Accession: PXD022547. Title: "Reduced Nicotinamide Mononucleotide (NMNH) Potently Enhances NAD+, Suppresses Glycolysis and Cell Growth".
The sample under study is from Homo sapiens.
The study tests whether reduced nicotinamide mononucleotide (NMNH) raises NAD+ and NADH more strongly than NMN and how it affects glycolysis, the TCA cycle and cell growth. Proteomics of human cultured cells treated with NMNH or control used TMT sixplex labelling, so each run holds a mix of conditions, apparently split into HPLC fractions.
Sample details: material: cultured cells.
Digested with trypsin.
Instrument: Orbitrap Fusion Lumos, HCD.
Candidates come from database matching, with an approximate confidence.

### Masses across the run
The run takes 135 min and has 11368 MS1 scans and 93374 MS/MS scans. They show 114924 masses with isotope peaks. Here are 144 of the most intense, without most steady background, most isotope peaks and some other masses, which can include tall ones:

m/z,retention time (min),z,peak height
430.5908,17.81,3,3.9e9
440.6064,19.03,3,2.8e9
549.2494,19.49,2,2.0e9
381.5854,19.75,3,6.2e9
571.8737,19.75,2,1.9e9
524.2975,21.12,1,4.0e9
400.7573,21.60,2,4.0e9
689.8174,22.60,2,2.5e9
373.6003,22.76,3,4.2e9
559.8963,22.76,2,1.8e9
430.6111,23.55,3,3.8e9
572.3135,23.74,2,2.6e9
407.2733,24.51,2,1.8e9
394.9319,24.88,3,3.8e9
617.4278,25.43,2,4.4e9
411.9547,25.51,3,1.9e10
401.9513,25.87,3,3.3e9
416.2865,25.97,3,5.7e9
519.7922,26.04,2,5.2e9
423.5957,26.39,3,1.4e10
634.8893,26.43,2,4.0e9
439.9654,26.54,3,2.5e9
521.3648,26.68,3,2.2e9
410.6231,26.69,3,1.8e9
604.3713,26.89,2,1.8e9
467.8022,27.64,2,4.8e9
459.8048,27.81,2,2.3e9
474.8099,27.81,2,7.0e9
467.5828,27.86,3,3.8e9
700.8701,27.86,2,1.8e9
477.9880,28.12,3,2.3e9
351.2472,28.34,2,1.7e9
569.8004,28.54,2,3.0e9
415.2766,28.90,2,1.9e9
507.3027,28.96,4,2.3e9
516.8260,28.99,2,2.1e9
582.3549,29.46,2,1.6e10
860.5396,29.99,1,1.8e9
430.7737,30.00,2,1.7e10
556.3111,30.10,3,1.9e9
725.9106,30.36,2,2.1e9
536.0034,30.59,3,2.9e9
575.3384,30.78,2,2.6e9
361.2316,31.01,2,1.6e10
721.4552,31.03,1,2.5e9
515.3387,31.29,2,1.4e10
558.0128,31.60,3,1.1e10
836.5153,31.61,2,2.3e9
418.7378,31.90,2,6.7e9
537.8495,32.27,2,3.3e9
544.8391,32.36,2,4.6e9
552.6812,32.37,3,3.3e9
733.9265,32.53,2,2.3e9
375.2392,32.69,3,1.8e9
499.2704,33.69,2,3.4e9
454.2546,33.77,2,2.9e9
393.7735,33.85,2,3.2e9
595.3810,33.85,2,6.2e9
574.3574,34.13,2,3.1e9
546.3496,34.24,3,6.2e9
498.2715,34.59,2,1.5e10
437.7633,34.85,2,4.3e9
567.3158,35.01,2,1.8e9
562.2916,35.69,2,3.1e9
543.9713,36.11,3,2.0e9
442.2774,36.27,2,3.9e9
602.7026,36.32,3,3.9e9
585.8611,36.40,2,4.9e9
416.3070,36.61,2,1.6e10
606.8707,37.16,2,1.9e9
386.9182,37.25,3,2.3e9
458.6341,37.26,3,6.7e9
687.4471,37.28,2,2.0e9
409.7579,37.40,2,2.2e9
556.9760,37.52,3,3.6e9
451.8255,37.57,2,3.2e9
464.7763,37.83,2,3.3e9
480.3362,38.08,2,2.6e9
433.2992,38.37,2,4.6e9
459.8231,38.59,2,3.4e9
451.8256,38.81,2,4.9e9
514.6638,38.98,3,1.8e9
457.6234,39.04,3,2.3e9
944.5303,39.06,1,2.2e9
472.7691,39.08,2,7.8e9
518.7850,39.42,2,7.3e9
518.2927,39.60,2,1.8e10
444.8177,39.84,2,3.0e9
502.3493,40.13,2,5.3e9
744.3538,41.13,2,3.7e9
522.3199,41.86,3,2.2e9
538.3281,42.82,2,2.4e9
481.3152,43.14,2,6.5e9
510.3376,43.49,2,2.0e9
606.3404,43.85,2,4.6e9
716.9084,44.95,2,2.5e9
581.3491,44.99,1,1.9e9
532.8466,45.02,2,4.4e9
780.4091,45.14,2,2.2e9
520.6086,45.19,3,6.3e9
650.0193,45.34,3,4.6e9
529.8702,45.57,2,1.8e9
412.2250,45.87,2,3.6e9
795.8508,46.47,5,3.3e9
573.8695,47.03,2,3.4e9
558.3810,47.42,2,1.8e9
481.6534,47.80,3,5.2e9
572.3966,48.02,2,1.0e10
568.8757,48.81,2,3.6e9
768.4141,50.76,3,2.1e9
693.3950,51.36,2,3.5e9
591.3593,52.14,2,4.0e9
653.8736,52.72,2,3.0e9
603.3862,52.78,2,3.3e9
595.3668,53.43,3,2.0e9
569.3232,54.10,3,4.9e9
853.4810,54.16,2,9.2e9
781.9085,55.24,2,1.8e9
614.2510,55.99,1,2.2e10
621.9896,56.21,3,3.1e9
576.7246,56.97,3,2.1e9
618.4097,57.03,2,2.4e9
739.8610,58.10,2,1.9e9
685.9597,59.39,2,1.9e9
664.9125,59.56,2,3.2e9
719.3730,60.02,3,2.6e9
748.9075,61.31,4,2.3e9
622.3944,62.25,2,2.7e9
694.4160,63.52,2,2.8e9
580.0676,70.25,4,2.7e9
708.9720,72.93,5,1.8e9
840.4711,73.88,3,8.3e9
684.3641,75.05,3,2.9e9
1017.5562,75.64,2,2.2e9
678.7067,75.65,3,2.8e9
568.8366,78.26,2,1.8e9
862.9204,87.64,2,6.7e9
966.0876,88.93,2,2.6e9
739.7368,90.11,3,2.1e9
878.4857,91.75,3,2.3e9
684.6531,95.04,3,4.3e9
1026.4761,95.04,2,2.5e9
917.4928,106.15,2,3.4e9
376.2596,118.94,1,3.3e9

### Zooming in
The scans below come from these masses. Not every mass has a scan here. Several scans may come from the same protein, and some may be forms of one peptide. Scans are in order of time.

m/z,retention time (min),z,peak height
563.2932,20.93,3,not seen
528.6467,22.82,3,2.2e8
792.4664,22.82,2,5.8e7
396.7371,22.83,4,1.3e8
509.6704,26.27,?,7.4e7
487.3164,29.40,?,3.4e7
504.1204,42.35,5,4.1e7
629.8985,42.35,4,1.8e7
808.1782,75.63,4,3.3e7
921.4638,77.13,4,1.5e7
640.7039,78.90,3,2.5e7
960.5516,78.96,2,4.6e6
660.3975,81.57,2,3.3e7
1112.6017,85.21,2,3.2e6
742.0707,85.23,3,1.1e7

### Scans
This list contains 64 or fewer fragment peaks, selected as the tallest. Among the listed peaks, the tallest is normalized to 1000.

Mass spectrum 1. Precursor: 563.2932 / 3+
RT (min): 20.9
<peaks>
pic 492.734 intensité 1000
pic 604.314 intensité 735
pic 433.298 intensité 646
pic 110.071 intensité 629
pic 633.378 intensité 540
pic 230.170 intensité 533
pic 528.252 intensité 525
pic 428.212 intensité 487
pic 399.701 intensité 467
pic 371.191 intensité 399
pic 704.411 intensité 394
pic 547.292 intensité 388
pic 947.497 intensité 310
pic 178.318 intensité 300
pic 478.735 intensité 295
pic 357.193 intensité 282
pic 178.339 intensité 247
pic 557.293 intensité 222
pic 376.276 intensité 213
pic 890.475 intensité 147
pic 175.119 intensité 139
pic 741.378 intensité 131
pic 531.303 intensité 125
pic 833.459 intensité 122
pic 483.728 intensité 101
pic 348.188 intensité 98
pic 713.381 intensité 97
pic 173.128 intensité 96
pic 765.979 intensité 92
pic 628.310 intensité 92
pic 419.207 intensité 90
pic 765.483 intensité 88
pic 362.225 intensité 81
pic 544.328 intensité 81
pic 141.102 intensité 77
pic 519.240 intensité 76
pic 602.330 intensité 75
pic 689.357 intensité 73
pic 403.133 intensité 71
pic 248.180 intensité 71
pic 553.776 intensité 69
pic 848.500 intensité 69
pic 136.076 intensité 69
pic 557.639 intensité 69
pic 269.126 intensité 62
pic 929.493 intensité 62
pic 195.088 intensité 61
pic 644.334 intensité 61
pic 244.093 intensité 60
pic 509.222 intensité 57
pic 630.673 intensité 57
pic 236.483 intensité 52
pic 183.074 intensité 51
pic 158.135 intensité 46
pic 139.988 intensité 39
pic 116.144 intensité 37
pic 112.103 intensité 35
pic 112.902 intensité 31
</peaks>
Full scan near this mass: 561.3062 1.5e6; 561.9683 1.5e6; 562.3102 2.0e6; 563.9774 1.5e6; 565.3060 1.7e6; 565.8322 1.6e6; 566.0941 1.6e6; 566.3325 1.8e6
Plausible peptides: {"(tmt)-TTN(deam)GHGGEAAEGK(tmt)": "95%"}
Source protein: Tripartite motif-containing protein 29 (TRIM29, Q14134)
Fragment annotation: 110.071 immonium H, 195.088 internal-GH, 230.170 whole tag, 244.093 internal-GGE, 371.191 b5++, 376.276 y1, 399.701 b6++, 419.207 b7-H2O++, 428.212 b7++, 433.298 y2, 483.728 b8-H2O++, 492.734 b8++, 528.252 b9++, 544.328 y3-H2O, 547.292 b3, 557.293 p-H2O+++, 604.314 b4, 633.378 y4, 704.411 y5, 713.381 a5, 741.378 b5, 833.459 y6, 890.475 y7, 929.493 y8-H2O, 947.497 y8

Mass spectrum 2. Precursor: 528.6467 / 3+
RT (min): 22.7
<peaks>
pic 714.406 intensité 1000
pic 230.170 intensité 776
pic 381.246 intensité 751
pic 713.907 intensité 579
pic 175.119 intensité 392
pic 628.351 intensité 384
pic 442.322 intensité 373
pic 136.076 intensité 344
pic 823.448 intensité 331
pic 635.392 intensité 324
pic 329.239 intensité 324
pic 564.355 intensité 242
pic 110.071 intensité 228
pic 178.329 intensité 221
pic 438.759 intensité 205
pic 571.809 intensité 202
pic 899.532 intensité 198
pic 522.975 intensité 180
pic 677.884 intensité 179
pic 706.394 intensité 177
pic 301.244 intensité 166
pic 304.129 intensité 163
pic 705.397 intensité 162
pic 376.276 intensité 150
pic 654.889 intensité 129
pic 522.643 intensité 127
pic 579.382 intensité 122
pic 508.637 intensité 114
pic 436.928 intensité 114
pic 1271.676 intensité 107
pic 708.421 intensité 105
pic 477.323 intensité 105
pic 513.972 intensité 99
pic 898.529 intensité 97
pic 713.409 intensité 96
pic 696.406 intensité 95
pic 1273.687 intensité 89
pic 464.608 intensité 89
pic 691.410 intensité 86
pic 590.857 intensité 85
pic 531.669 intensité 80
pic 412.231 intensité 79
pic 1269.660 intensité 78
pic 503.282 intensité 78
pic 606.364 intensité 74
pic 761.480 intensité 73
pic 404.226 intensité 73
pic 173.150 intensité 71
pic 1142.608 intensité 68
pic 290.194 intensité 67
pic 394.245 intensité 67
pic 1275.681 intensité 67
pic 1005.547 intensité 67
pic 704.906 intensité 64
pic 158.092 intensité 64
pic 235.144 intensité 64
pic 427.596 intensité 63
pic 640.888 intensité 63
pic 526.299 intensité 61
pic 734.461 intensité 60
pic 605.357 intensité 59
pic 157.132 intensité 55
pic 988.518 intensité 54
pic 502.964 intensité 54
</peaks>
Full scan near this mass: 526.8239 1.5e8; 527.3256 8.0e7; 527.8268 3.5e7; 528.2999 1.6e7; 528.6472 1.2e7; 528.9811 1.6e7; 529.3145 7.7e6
Plausible peptides: {"(tmt)-VLHEDK(tmt)QTR": "99%"}
Source protein: Tripartite motif-containing protein 29 (TRIM29, Q14134)
Fragment annotation: 110.071 immonium H, 158.092 y1-NH3, 175.119 y1, 230.170 whole tag, 290.194 b3++, 301.244 a1, 329.239 b1, 381.246 y4++, 404.226 y3, 412.231 b5++, 438.759 y5++, 442.322 b2, 503.282 y6++, 522.643 p-H2O+++, 522.975 p-NH3+++, 571.809 y7++, 579.382 b3, 590.857 b6++, 628.351 y8++, 654.889 b7++, 696.406 b8-H2O++, 708.421 b4, 761.480 y4, 823.448 b5, 988.518 y6-NH3, 1005.547 y6, 1142.608 y7

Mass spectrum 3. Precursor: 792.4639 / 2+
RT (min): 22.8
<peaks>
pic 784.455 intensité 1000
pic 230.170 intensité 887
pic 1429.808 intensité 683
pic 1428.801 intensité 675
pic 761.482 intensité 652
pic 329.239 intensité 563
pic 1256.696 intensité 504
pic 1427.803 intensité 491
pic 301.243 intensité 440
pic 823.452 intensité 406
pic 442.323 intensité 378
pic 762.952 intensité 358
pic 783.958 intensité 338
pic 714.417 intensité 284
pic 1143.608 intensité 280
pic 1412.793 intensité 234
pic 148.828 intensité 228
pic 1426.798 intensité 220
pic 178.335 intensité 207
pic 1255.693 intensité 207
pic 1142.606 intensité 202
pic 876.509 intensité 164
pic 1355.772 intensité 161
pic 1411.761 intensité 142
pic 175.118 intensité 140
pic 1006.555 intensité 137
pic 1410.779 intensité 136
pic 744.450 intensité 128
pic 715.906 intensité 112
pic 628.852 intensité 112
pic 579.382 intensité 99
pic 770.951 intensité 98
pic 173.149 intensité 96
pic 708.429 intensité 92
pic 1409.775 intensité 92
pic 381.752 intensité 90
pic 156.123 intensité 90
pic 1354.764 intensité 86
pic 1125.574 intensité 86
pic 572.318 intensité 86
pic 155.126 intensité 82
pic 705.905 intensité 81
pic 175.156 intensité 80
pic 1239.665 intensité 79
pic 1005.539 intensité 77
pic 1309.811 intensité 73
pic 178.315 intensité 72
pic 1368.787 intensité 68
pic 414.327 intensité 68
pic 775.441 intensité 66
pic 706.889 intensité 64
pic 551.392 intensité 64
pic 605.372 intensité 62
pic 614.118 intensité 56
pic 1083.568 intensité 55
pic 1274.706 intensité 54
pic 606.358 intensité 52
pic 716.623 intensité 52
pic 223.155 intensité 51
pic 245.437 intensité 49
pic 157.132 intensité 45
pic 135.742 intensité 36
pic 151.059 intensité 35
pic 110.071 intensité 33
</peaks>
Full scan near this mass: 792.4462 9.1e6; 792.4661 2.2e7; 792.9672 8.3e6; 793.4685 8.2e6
Same neutral mass as scan 2, at another charge and at about the same time. Recurring here: that scan's b1, b2, b3, b4, b5, y1, y4 and y7.
Plausible peptides: {"(tmt)-VLHEDK(tmt)QTR": "98%"}
Source protein: Tripartite motif-containing protein 29 (TRIM29, Q14134)
Fragment annotation: 110.071 immonium H, 175.118 y1, 230.170 whole tag, 301.243 a1, 329.239 b1, 414.327 a2, 442.323 b2, 551.392 a3, 579.382 b3, 708.429 b4, 744.450 y4-NH3, 761.482 y4, 783.958 p-NH3++, 823.452 b5, 876.509 y5, 1125.574 y7-NH3, 1142.606 y7, 1143.608 y7 13C, 1255.693 y8

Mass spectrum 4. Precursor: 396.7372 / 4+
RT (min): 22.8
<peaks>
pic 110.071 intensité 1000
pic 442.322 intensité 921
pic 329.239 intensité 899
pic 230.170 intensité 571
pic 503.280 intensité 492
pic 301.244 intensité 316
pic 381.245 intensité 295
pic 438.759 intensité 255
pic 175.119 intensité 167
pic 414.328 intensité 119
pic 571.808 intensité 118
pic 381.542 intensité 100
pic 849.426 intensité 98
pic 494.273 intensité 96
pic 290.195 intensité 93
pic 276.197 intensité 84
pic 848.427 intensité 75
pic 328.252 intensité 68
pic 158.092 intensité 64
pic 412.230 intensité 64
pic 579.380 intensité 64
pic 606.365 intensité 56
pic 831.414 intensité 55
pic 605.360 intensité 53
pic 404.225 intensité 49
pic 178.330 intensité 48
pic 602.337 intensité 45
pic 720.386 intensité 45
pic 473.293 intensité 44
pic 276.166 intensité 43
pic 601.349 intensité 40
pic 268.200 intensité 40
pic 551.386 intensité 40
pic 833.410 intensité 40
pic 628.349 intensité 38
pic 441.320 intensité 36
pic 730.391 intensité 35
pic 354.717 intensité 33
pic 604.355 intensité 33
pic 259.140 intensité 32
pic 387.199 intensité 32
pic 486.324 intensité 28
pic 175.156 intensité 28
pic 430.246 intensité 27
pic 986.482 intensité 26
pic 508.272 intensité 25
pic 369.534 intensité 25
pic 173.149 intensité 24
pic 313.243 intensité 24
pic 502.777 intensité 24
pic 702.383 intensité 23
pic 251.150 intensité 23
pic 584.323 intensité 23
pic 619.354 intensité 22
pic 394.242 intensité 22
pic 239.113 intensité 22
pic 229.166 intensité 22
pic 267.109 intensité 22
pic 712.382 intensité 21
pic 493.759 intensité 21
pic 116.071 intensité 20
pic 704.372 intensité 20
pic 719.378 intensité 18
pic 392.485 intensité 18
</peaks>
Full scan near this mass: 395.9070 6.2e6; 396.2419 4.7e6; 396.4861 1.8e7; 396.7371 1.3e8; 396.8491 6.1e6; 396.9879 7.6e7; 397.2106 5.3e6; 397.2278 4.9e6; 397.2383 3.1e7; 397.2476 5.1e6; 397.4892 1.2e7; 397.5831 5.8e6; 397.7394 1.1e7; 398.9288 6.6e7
The same neutral mass as scan 2, in a different charge state and at about the same time. Recurring here: scan 2's b5++, y1, y3, y4++, y5++, y6++, y7++ and y8++.
Plausible peptides: {"(tmt)-VLHEDK(tmt)QTR": "99%"}
Source protein: Tripartite motif-containing protein 29 (TRIM29, Q14134)
Fragment annotation: 110.071 immonium H, 158.092 y1-NH3, 175.119 y1, 230.170 whole tag, 239.113 internal-HE-CO, 251.150 internal-LH, 259.140 y2-NH3, 267.109 internal-HE, 276.166 y2, 290.195 b3++, 301.244 a1, 329.239 b1, 354.717 b4++, 381.245 y4++, 381.542 y7+++, 387.199 y3-NH3, 392.485 p-NH3++++, 394.242 b6+++, 404.225 y3, 412.230 b5++, 414.328 a2, 430.246 y5-NH3++, 438.759 y5++, 442.322 b2, 473.293 internal-DK(tmt), 486.324 internal-K(tmt)Q, 494.273 y6-H2O++, 503.280 y6++, 551.386 a3, 571.808 y7++, 579.380 b3, 584.323 internal-EDK(tmt)-H2O, 601.349 internal-DK(tmt)Q, 602.337 internal-EDK(tmt), 628.349 y8++, 730.391 internal-EDK(tmt)Q

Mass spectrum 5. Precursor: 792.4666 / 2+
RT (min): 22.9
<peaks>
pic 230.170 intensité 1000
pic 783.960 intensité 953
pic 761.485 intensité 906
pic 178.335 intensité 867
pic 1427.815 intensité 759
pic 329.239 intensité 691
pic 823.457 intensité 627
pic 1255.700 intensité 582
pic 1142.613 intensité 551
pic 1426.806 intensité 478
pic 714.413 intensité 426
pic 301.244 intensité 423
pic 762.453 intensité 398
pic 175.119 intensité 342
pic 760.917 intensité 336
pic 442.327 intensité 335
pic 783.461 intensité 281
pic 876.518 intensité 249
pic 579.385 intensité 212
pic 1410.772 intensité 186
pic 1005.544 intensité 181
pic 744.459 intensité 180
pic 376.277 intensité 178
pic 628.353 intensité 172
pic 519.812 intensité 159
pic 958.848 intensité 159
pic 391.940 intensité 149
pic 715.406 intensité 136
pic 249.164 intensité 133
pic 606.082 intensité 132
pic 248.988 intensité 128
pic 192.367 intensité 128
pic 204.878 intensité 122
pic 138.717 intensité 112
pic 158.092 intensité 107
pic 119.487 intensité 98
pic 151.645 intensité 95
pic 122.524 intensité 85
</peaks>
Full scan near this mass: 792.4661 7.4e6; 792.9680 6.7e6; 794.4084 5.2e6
Same neutral mass as scan 2, in a different charge state and at about the same time. Recurring here: that scan's b2, b3, b5, y1, y4, y6, y7 and y8++.
Plausible peptides: {"(tmt)-VLHEDK(tmt)QTR": "99%"}
Source protein: Tripartite motif-containing protein 29 (TRIM29, Q14134)
Fragment annotation: 158.092 y1-NH3, 175.119 y1, 230.170 whole tag, 301.244 a1, 329.239 b1, 442.327 b2, 579.385 b3, 628.353 y8++, 744.459 y4-NH3, 761.485 y4, 783.461 p-H2O++, 783.960 p-NH3++, 823.457 b5, 876.518 y5, 1005.544 y6, 1142.613 y7, 1255.700 y8

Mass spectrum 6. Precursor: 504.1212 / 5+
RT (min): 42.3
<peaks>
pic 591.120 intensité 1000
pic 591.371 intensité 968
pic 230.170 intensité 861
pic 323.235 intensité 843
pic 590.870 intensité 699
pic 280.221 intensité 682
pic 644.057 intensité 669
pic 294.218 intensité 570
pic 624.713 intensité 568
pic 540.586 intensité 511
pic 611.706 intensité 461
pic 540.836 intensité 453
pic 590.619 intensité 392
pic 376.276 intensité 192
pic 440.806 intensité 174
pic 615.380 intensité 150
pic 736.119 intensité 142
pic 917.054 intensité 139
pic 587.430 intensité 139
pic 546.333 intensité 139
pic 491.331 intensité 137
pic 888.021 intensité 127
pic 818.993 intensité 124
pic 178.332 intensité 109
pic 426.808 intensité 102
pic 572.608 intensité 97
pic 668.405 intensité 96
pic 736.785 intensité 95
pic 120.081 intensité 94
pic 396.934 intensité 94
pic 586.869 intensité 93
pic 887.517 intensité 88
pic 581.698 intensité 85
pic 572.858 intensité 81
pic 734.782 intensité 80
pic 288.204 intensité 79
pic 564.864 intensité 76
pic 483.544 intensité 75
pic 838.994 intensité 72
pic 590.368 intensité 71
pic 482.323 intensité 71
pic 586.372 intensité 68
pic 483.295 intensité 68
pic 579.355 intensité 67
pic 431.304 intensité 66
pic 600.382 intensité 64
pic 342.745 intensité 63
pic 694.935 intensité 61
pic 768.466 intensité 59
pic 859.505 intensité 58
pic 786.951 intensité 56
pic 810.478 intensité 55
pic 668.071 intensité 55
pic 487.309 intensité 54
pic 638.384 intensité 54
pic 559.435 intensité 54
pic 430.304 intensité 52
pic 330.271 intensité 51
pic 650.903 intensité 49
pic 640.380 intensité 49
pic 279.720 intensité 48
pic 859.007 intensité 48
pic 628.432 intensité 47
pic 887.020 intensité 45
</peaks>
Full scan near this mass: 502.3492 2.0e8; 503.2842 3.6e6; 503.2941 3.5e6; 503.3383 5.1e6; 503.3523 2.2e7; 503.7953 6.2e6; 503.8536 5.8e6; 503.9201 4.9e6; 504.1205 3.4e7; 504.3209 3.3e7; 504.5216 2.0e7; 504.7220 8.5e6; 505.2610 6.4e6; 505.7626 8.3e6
Plausible peptides: {"(tmt)-K(tmt)PPVTFAEK(tmt)GELRK(tmt)": "99%"}
Source protein: Tripartite motif-containing protein 29 (TRIM29, Q14134)
Fragment annotation: 120.081 immonium F, 230.170 whole tag, 294.218 b1++, 323.235 y3++, 342.745 b2++, 376.276 y1, 396.934 y6+++, 440.806 b4++, 482.323 b5-H2O++, 487.309 internal-EK(tmt), 491.331 b5++, 546.333 y10+++, 559.435 a1, 564.864 b6++, 579.355 y11+++, 581.698 b10+++, 587.430 b1, 591.371 b7-H2O++, 600.382 b7++, 611.706 y12+++, 624.713 b11+++, 628.432 y3-NH3, 644.057 y13+++, 650.903 y7-NH3++, 694.935 y8++, 768.466 y9++, 810.478 y10-NH3++, 818.993 y10++, 917.054 y12++

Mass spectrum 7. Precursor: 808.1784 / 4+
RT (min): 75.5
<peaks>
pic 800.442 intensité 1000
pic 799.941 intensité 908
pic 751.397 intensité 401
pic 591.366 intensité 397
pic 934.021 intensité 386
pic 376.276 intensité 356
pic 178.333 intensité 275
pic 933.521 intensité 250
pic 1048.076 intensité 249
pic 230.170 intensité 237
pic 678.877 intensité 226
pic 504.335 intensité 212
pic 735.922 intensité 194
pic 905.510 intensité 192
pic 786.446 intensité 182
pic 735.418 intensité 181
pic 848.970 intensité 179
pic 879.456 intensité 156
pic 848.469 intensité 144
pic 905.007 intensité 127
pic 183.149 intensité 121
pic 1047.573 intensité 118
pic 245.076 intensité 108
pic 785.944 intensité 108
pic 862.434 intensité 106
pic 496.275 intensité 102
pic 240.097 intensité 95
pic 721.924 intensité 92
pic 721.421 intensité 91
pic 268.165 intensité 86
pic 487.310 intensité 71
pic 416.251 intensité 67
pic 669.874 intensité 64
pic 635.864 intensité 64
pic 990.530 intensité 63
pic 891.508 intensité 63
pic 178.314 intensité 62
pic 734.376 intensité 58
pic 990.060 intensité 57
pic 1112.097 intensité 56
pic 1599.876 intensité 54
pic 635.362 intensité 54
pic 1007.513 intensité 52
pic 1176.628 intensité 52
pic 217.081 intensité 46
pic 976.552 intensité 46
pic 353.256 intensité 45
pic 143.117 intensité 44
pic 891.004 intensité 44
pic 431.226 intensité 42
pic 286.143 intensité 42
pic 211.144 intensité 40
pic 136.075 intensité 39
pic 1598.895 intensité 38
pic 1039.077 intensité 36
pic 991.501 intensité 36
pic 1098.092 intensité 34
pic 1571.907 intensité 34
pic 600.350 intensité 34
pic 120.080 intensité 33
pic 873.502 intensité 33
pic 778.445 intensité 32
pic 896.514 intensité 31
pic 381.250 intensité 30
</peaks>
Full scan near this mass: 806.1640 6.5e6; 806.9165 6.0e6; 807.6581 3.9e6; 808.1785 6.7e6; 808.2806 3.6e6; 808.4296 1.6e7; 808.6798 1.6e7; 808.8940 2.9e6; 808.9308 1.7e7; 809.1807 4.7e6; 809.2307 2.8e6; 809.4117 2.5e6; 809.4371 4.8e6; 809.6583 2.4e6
Plausible peptides: {"(tmt)-WLSTRPEVASIEPLGLDEQQC(cam)SQK(tmt)": "99%"}
Source protein: Nuclear pore membrane glycoprotein 210 (NUP210, Q8TEM1)
Fragment annotation: 183.149 internal-PL-CO, 211.144 internal-PL, 217.081 internal-DE-CO, 230.170 whole tag, 245.076 internal-DE, 268.165 internal-PLG, 376.276 y1, 381.250 internal-PLGL, 416.251 b1, 431.226 y5-H2O++, 487.310 y2-NH3, 496.275 internal-PLGLD, 504.335 y2, 591.366 y3, 635.362 b9++, 635.864 b9++ 13C, 669.874 b10-H2O++, 678.877 b10++, 734.376 y4-NH3, 735.418 b11++, 735.922 b11++ 13C, 751.397 y4, 799.941 b12++, 800.442 b12++ 13C, 848.469 b13++, 848.970 b13++ 13C, 862.434 y5-NH3, 879.456 y5, 905.007 b14++, 905.510 b14++ 13C, 933.521 b15++, 934.021 b15++ 13C, 990.060 b16++, 1007.513 y6, 1047.573 b17++, 1048.076 b17++ 13C, 1112.097 b18++

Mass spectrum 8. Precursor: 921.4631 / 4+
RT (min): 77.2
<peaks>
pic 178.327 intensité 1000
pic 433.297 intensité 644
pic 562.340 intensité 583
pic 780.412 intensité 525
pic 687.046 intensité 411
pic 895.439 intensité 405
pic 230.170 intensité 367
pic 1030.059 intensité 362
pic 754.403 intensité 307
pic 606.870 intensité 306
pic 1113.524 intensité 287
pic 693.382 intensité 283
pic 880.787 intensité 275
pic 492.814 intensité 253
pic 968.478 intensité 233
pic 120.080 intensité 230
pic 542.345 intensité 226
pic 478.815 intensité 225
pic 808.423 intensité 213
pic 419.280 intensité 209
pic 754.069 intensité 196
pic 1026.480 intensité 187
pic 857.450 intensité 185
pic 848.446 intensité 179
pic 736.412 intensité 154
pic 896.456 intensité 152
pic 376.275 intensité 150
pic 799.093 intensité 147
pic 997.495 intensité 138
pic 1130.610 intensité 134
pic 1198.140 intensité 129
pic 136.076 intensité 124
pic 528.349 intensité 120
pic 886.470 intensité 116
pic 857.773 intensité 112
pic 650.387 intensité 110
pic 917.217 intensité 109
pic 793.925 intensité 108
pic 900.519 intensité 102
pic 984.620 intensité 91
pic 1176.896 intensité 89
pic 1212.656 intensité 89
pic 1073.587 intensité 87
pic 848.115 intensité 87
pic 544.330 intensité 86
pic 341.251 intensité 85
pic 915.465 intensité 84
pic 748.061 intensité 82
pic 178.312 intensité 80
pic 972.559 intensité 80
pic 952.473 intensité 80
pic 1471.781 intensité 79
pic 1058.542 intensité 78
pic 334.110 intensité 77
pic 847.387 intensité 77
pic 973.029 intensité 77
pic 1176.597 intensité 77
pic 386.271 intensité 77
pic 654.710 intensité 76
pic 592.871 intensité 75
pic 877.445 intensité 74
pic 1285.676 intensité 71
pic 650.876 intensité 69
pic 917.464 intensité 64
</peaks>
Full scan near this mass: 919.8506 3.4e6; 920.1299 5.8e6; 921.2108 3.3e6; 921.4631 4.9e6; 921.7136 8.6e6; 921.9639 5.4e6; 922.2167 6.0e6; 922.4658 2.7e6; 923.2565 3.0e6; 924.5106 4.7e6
Plausible peptides: {"(tmt)-RPIIQFVESGDDK(tmt)N(deam)SNYFSMDSMEGK(tmt)": "95%"}
Source protein: Tripartite motif-containing protein 29 (TRIM29, Q14134)
Fragment annotation: 120.080 immonium F, 136.076 immonium Y, 230.170 whole tag, 334.110 internal-SMD, 376.275 y1, 386.271 b1, 419.280 b5++, 433.297 y2, 492.814 b6++, 542.345 b7++, 544.330 y3-H2O, 562.340 y3, 606.870 b8++, 650.387 b9++, 687.046 b14+++, 693.382 y4, 736.412 b11++, 754.069 b16+++, 754.403 b16+++ 13C, 780.412 y5, 793.925 b12++, 808.423 b17+++, 857.450 b18+++, 886.470 b19+++, 895.439 y6, 917.217 p-NH3++++, 917.464 p-NH3++++ 13C, 968.478 b21+++, 972.559 b13++, 984.620 b6, 997.495 b22+++, 1026.480 y7, 1030.059 b14++, 1073.587 b15++, 1113.524 y8, 1130.610 b16++, 1285.676 b18++

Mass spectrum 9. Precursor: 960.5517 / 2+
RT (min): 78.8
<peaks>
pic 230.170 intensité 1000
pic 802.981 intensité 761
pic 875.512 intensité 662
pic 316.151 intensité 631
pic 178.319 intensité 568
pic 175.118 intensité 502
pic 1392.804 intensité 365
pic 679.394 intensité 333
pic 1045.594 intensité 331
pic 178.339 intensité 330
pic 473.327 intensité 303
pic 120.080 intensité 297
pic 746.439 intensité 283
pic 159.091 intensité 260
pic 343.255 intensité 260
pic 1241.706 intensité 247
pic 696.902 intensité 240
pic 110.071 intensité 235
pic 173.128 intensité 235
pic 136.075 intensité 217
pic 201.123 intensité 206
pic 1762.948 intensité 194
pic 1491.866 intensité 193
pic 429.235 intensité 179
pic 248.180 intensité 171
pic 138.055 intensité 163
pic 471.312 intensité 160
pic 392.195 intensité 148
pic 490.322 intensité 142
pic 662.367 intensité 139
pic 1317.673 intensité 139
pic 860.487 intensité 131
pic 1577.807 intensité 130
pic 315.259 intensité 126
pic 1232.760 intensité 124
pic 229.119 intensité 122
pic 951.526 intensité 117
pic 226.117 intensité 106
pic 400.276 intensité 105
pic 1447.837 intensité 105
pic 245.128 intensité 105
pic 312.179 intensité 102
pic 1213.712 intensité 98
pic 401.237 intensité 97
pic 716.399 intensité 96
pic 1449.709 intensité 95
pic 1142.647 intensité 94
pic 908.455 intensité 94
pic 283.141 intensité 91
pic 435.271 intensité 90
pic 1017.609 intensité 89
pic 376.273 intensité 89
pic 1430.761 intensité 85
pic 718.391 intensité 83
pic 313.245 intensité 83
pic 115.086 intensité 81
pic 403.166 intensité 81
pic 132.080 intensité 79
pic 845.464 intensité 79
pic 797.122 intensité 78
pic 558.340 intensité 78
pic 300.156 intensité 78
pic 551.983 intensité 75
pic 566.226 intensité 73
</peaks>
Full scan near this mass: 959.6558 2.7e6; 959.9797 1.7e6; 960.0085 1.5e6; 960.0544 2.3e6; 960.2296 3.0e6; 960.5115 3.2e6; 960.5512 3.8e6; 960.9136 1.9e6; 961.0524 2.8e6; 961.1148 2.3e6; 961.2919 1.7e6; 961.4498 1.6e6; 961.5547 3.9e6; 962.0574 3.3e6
Plausible peptides: {"SLDIVC(cam)K(tmt)PVPFFLR": "99%"}
Source protein: Large ribosomal subunit protein uL15m (MRPL15, Q9P015)
Fragment annotation: 120.080 immonium F, 173.128 a2, 175.118 y1, 201.123 b2, 229.119 internal-LD, 230.170 whole tag, 245.128 internal-PF, 316.151 b3, 392.195 internal-PFF, 401.237 a4, 429.235 b4, 435.271 y3, 662.367 y5-NH3, 679.394 y5, 696.902 y9++, 746.439 y10++, 802.981 y11++, 860.487 y12++, 875.512 y7, 1045.594 b7, 1142.647 b8, 1213.712 a9, 1232.760 y8, 1241.706 b9, 1392.804 y9, 1491.866 y10

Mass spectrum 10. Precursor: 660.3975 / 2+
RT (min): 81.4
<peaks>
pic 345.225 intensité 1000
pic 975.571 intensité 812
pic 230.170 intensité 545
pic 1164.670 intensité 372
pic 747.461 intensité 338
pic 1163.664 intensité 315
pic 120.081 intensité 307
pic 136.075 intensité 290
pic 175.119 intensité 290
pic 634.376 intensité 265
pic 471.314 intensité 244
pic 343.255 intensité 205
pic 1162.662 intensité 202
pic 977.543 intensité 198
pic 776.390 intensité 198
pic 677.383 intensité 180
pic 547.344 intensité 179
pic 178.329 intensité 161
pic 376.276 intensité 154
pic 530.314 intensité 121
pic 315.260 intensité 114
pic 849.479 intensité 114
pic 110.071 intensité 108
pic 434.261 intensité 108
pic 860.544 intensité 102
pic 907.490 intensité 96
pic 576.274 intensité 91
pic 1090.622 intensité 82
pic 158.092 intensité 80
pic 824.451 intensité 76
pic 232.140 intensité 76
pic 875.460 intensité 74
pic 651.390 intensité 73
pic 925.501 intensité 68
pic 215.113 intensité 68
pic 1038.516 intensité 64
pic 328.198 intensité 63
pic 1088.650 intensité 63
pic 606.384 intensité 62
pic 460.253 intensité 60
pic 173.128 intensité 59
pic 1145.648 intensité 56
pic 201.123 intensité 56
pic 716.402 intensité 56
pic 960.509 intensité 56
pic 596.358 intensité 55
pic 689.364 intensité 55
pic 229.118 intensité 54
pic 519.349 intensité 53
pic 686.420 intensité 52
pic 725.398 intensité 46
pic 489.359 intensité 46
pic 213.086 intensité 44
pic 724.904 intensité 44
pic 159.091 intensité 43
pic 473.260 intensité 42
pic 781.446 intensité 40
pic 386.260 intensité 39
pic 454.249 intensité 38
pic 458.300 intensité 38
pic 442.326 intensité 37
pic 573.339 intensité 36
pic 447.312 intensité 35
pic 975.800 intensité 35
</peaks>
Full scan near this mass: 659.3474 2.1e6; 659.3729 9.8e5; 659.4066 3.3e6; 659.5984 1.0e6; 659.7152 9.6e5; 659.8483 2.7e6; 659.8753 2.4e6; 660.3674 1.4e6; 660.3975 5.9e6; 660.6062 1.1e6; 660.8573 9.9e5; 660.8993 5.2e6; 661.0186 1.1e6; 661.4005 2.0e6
Plausible peptides: {"(tmt)-LQYLIDLGR": "99%"}
Source protein: Large ribosomal subunit protein uL15m (MRPL15, Q9P015)
Fragment annotation: 136.075 immonium Y, 158.092 y1-NH3, 175.119 y1, 201.123 internal-ID-CO, 215.113 y2-NH3, 229.118 internal-ID, 230.170 whole tag, 232.140 y2, 315.260 a1, 328.198 y3-NH3, 343.255 b1, 345.225 y3, 460.253 y4, 471.314 b2, 573.339 y5, 606.384 a3, 634.376 b3, 651.390 p-H2O++, 686.420 y6, 747.461 b4, 849.479 y7, 860.544 b5, 960.509 y8-NH3, 975.571 b6, 977.543 y8, 1088.650 b7

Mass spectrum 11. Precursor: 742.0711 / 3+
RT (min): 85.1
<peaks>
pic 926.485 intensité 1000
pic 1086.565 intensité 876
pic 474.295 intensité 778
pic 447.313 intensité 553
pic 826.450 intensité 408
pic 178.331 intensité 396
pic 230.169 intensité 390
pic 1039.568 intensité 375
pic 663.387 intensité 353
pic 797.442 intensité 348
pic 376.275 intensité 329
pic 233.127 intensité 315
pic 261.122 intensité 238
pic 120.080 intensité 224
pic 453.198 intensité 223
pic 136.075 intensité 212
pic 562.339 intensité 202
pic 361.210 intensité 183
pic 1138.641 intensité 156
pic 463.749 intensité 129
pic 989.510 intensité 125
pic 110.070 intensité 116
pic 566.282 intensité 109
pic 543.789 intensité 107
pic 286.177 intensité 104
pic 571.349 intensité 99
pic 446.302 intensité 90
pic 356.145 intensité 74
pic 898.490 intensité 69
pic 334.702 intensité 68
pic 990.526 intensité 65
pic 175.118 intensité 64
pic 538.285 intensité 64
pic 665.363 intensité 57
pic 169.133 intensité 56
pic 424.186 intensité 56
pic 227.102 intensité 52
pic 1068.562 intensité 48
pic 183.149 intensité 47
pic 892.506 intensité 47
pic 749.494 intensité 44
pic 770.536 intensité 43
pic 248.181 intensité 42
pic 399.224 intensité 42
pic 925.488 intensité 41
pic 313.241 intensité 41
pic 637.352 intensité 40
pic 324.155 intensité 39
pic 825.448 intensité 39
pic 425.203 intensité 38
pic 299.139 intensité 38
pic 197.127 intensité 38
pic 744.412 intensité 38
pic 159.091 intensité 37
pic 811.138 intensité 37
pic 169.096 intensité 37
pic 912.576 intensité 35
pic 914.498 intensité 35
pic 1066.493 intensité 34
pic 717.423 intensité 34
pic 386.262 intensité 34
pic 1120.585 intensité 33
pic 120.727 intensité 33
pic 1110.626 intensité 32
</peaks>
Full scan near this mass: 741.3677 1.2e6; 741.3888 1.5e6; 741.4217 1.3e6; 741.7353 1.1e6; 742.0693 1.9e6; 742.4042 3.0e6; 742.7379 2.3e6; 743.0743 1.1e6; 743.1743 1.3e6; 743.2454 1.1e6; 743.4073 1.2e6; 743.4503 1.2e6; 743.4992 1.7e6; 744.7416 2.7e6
Plausible peptides: {"(tmt)-MLPPEELVPYYTDAK(tmt)": "99%"}
Source protein: Large ribosomal subunit protein uL15m (MRPL15, Q9P015)
Fragment annotation: 136.075 immonium Y, 169.133 internal-VP-CO, 197.127 internal-VP, 227.102 internal-PE, 230.169 whole tag, 233.127 internal-PY-CO, 261.122 internal-PY, 324.155 internal-PPE, 356.145 internal-PEE, 361.210 b1, 376.275 y1, 424.186 internal-PYY, 446.302 a2, 447.313 y2, 453.198 internal-PPEE, 474.295 b2, 543.789 y7++, 562.339 y3, 566.282 internal-PPEEL, 571.349 b3, 663.387 y4, 797.442 b5, 826.450 y5, 898.490 a6, 926.485 b6, 989.510 y6, 1039.568 b7, 1068.562 y7-H2O, 1086.565 y7, 1138.641 b8

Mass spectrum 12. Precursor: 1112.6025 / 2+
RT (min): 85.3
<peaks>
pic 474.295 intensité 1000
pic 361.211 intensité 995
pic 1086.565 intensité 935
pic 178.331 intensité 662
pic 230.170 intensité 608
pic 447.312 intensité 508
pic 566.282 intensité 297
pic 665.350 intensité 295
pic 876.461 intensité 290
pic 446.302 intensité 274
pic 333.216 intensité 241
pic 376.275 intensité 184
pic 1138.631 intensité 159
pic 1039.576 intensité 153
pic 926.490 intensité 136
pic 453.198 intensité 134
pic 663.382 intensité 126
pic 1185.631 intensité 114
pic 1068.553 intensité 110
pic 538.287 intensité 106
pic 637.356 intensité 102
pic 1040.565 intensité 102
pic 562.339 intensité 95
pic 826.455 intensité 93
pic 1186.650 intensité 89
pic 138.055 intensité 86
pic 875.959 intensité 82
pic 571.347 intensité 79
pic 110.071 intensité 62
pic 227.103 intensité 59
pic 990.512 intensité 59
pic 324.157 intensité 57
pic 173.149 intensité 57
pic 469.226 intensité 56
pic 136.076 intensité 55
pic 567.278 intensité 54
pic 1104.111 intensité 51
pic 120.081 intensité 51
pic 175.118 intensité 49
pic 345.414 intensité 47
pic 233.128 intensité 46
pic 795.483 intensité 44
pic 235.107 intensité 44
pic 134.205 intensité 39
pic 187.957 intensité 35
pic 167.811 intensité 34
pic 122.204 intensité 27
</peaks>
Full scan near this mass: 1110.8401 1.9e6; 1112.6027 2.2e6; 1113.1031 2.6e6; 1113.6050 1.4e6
The same neutral mass as scan 11, at another charge and at about the same time. Shared peaks include scan 11's b7, b8, y1, y2, y3, y4, y5 and y7.
Plausible peptides: {"(tmt)-MLPPEELVPYYTDAK(tmt)": "99%"}
Source protein: Large ribosomal subunit protein uL15m (MRPL15, Q9P015)
Fragment annotation: 136.076 immonium Y, 227.103 internal-PE, 230.170 whole tag, 324.157 internal-PPE, 333.216 a1, 361.211 b1, 376.275 y1, 446.302 a2, 447.312 y2, 453.198 internal-PPEE, 469.226 internal-PEEL, 474.295 b2, 562.339 y3, 566.282 internal-PPEEL, 571.347 b3, 663.382 y4, 665.350 internal-PPEELV, 826.455 y5, 875.959 y13++, 926.490 b6, 1039.576 b7, 1068.553 y7-H2O, 1086.565 y7, 1138.631 b8, 1185.631 y8

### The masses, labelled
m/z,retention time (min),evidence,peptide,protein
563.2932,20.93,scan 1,(tmt)-TTN(deam)GHGGEAAEGK(tmt),TRIM29
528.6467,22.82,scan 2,(tmt)-VLHEDK(tmt)QTR,TRIM29
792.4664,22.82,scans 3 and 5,(tmt)-VLHEDK(tmt)QTR,TRIM29
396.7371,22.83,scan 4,(tmt)-VLHEDK(tmt)QTR,TRIM29
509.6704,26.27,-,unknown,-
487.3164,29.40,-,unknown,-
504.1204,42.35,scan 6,(tmt)-K(tmt)PPVTFAEK(tmt)GELRK(tmt),TRIM29
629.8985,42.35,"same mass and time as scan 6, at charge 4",(tmt)-K(tmt)PPVTFAEK(tmt)GELRK(tmt),TRIM29
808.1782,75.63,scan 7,(tmt)-WLSTRPEVASIEPLGLDEQQC(cam)SQK(tmt),NUP210
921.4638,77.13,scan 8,(tmt)-RPIIQFVESGDDK(tmt)N(deam)SNYFSMDSMEGK(tmt),TRIM29
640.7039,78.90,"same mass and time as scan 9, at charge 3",SLDIVC(cam)K(tmt)PVPFFLR,MRPL15
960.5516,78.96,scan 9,SLDIVC(cam)K(tmt)PVPFFLR,MRPL15
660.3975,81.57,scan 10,(tmt)-LQYLIDLGR,MRPL15
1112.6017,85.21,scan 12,(tmt)-MLPPEELVPYYTDAK(tmt),MRPL15
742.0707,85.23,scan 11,(tmt)-MLPPEELVPYYTDAK(tmt),MRPL15

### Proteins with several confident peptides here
- Scans 1, 2, 3, 4, 5, 6 and 8: 4 peptides of Tripartite motif-containing protein 29 (TRIM29, Q14134). These scans cover residues 42-54, 77-102, 116-129 and 356-364 of its 588 residues.
- Scans 9, 10, 11 and 12: 3 peptides of Large ribosomal subunit protein uL15m (MRPL15, Q9P015). These scans cover residues 101-109, 183-196 and 204-218 of its 296 residues.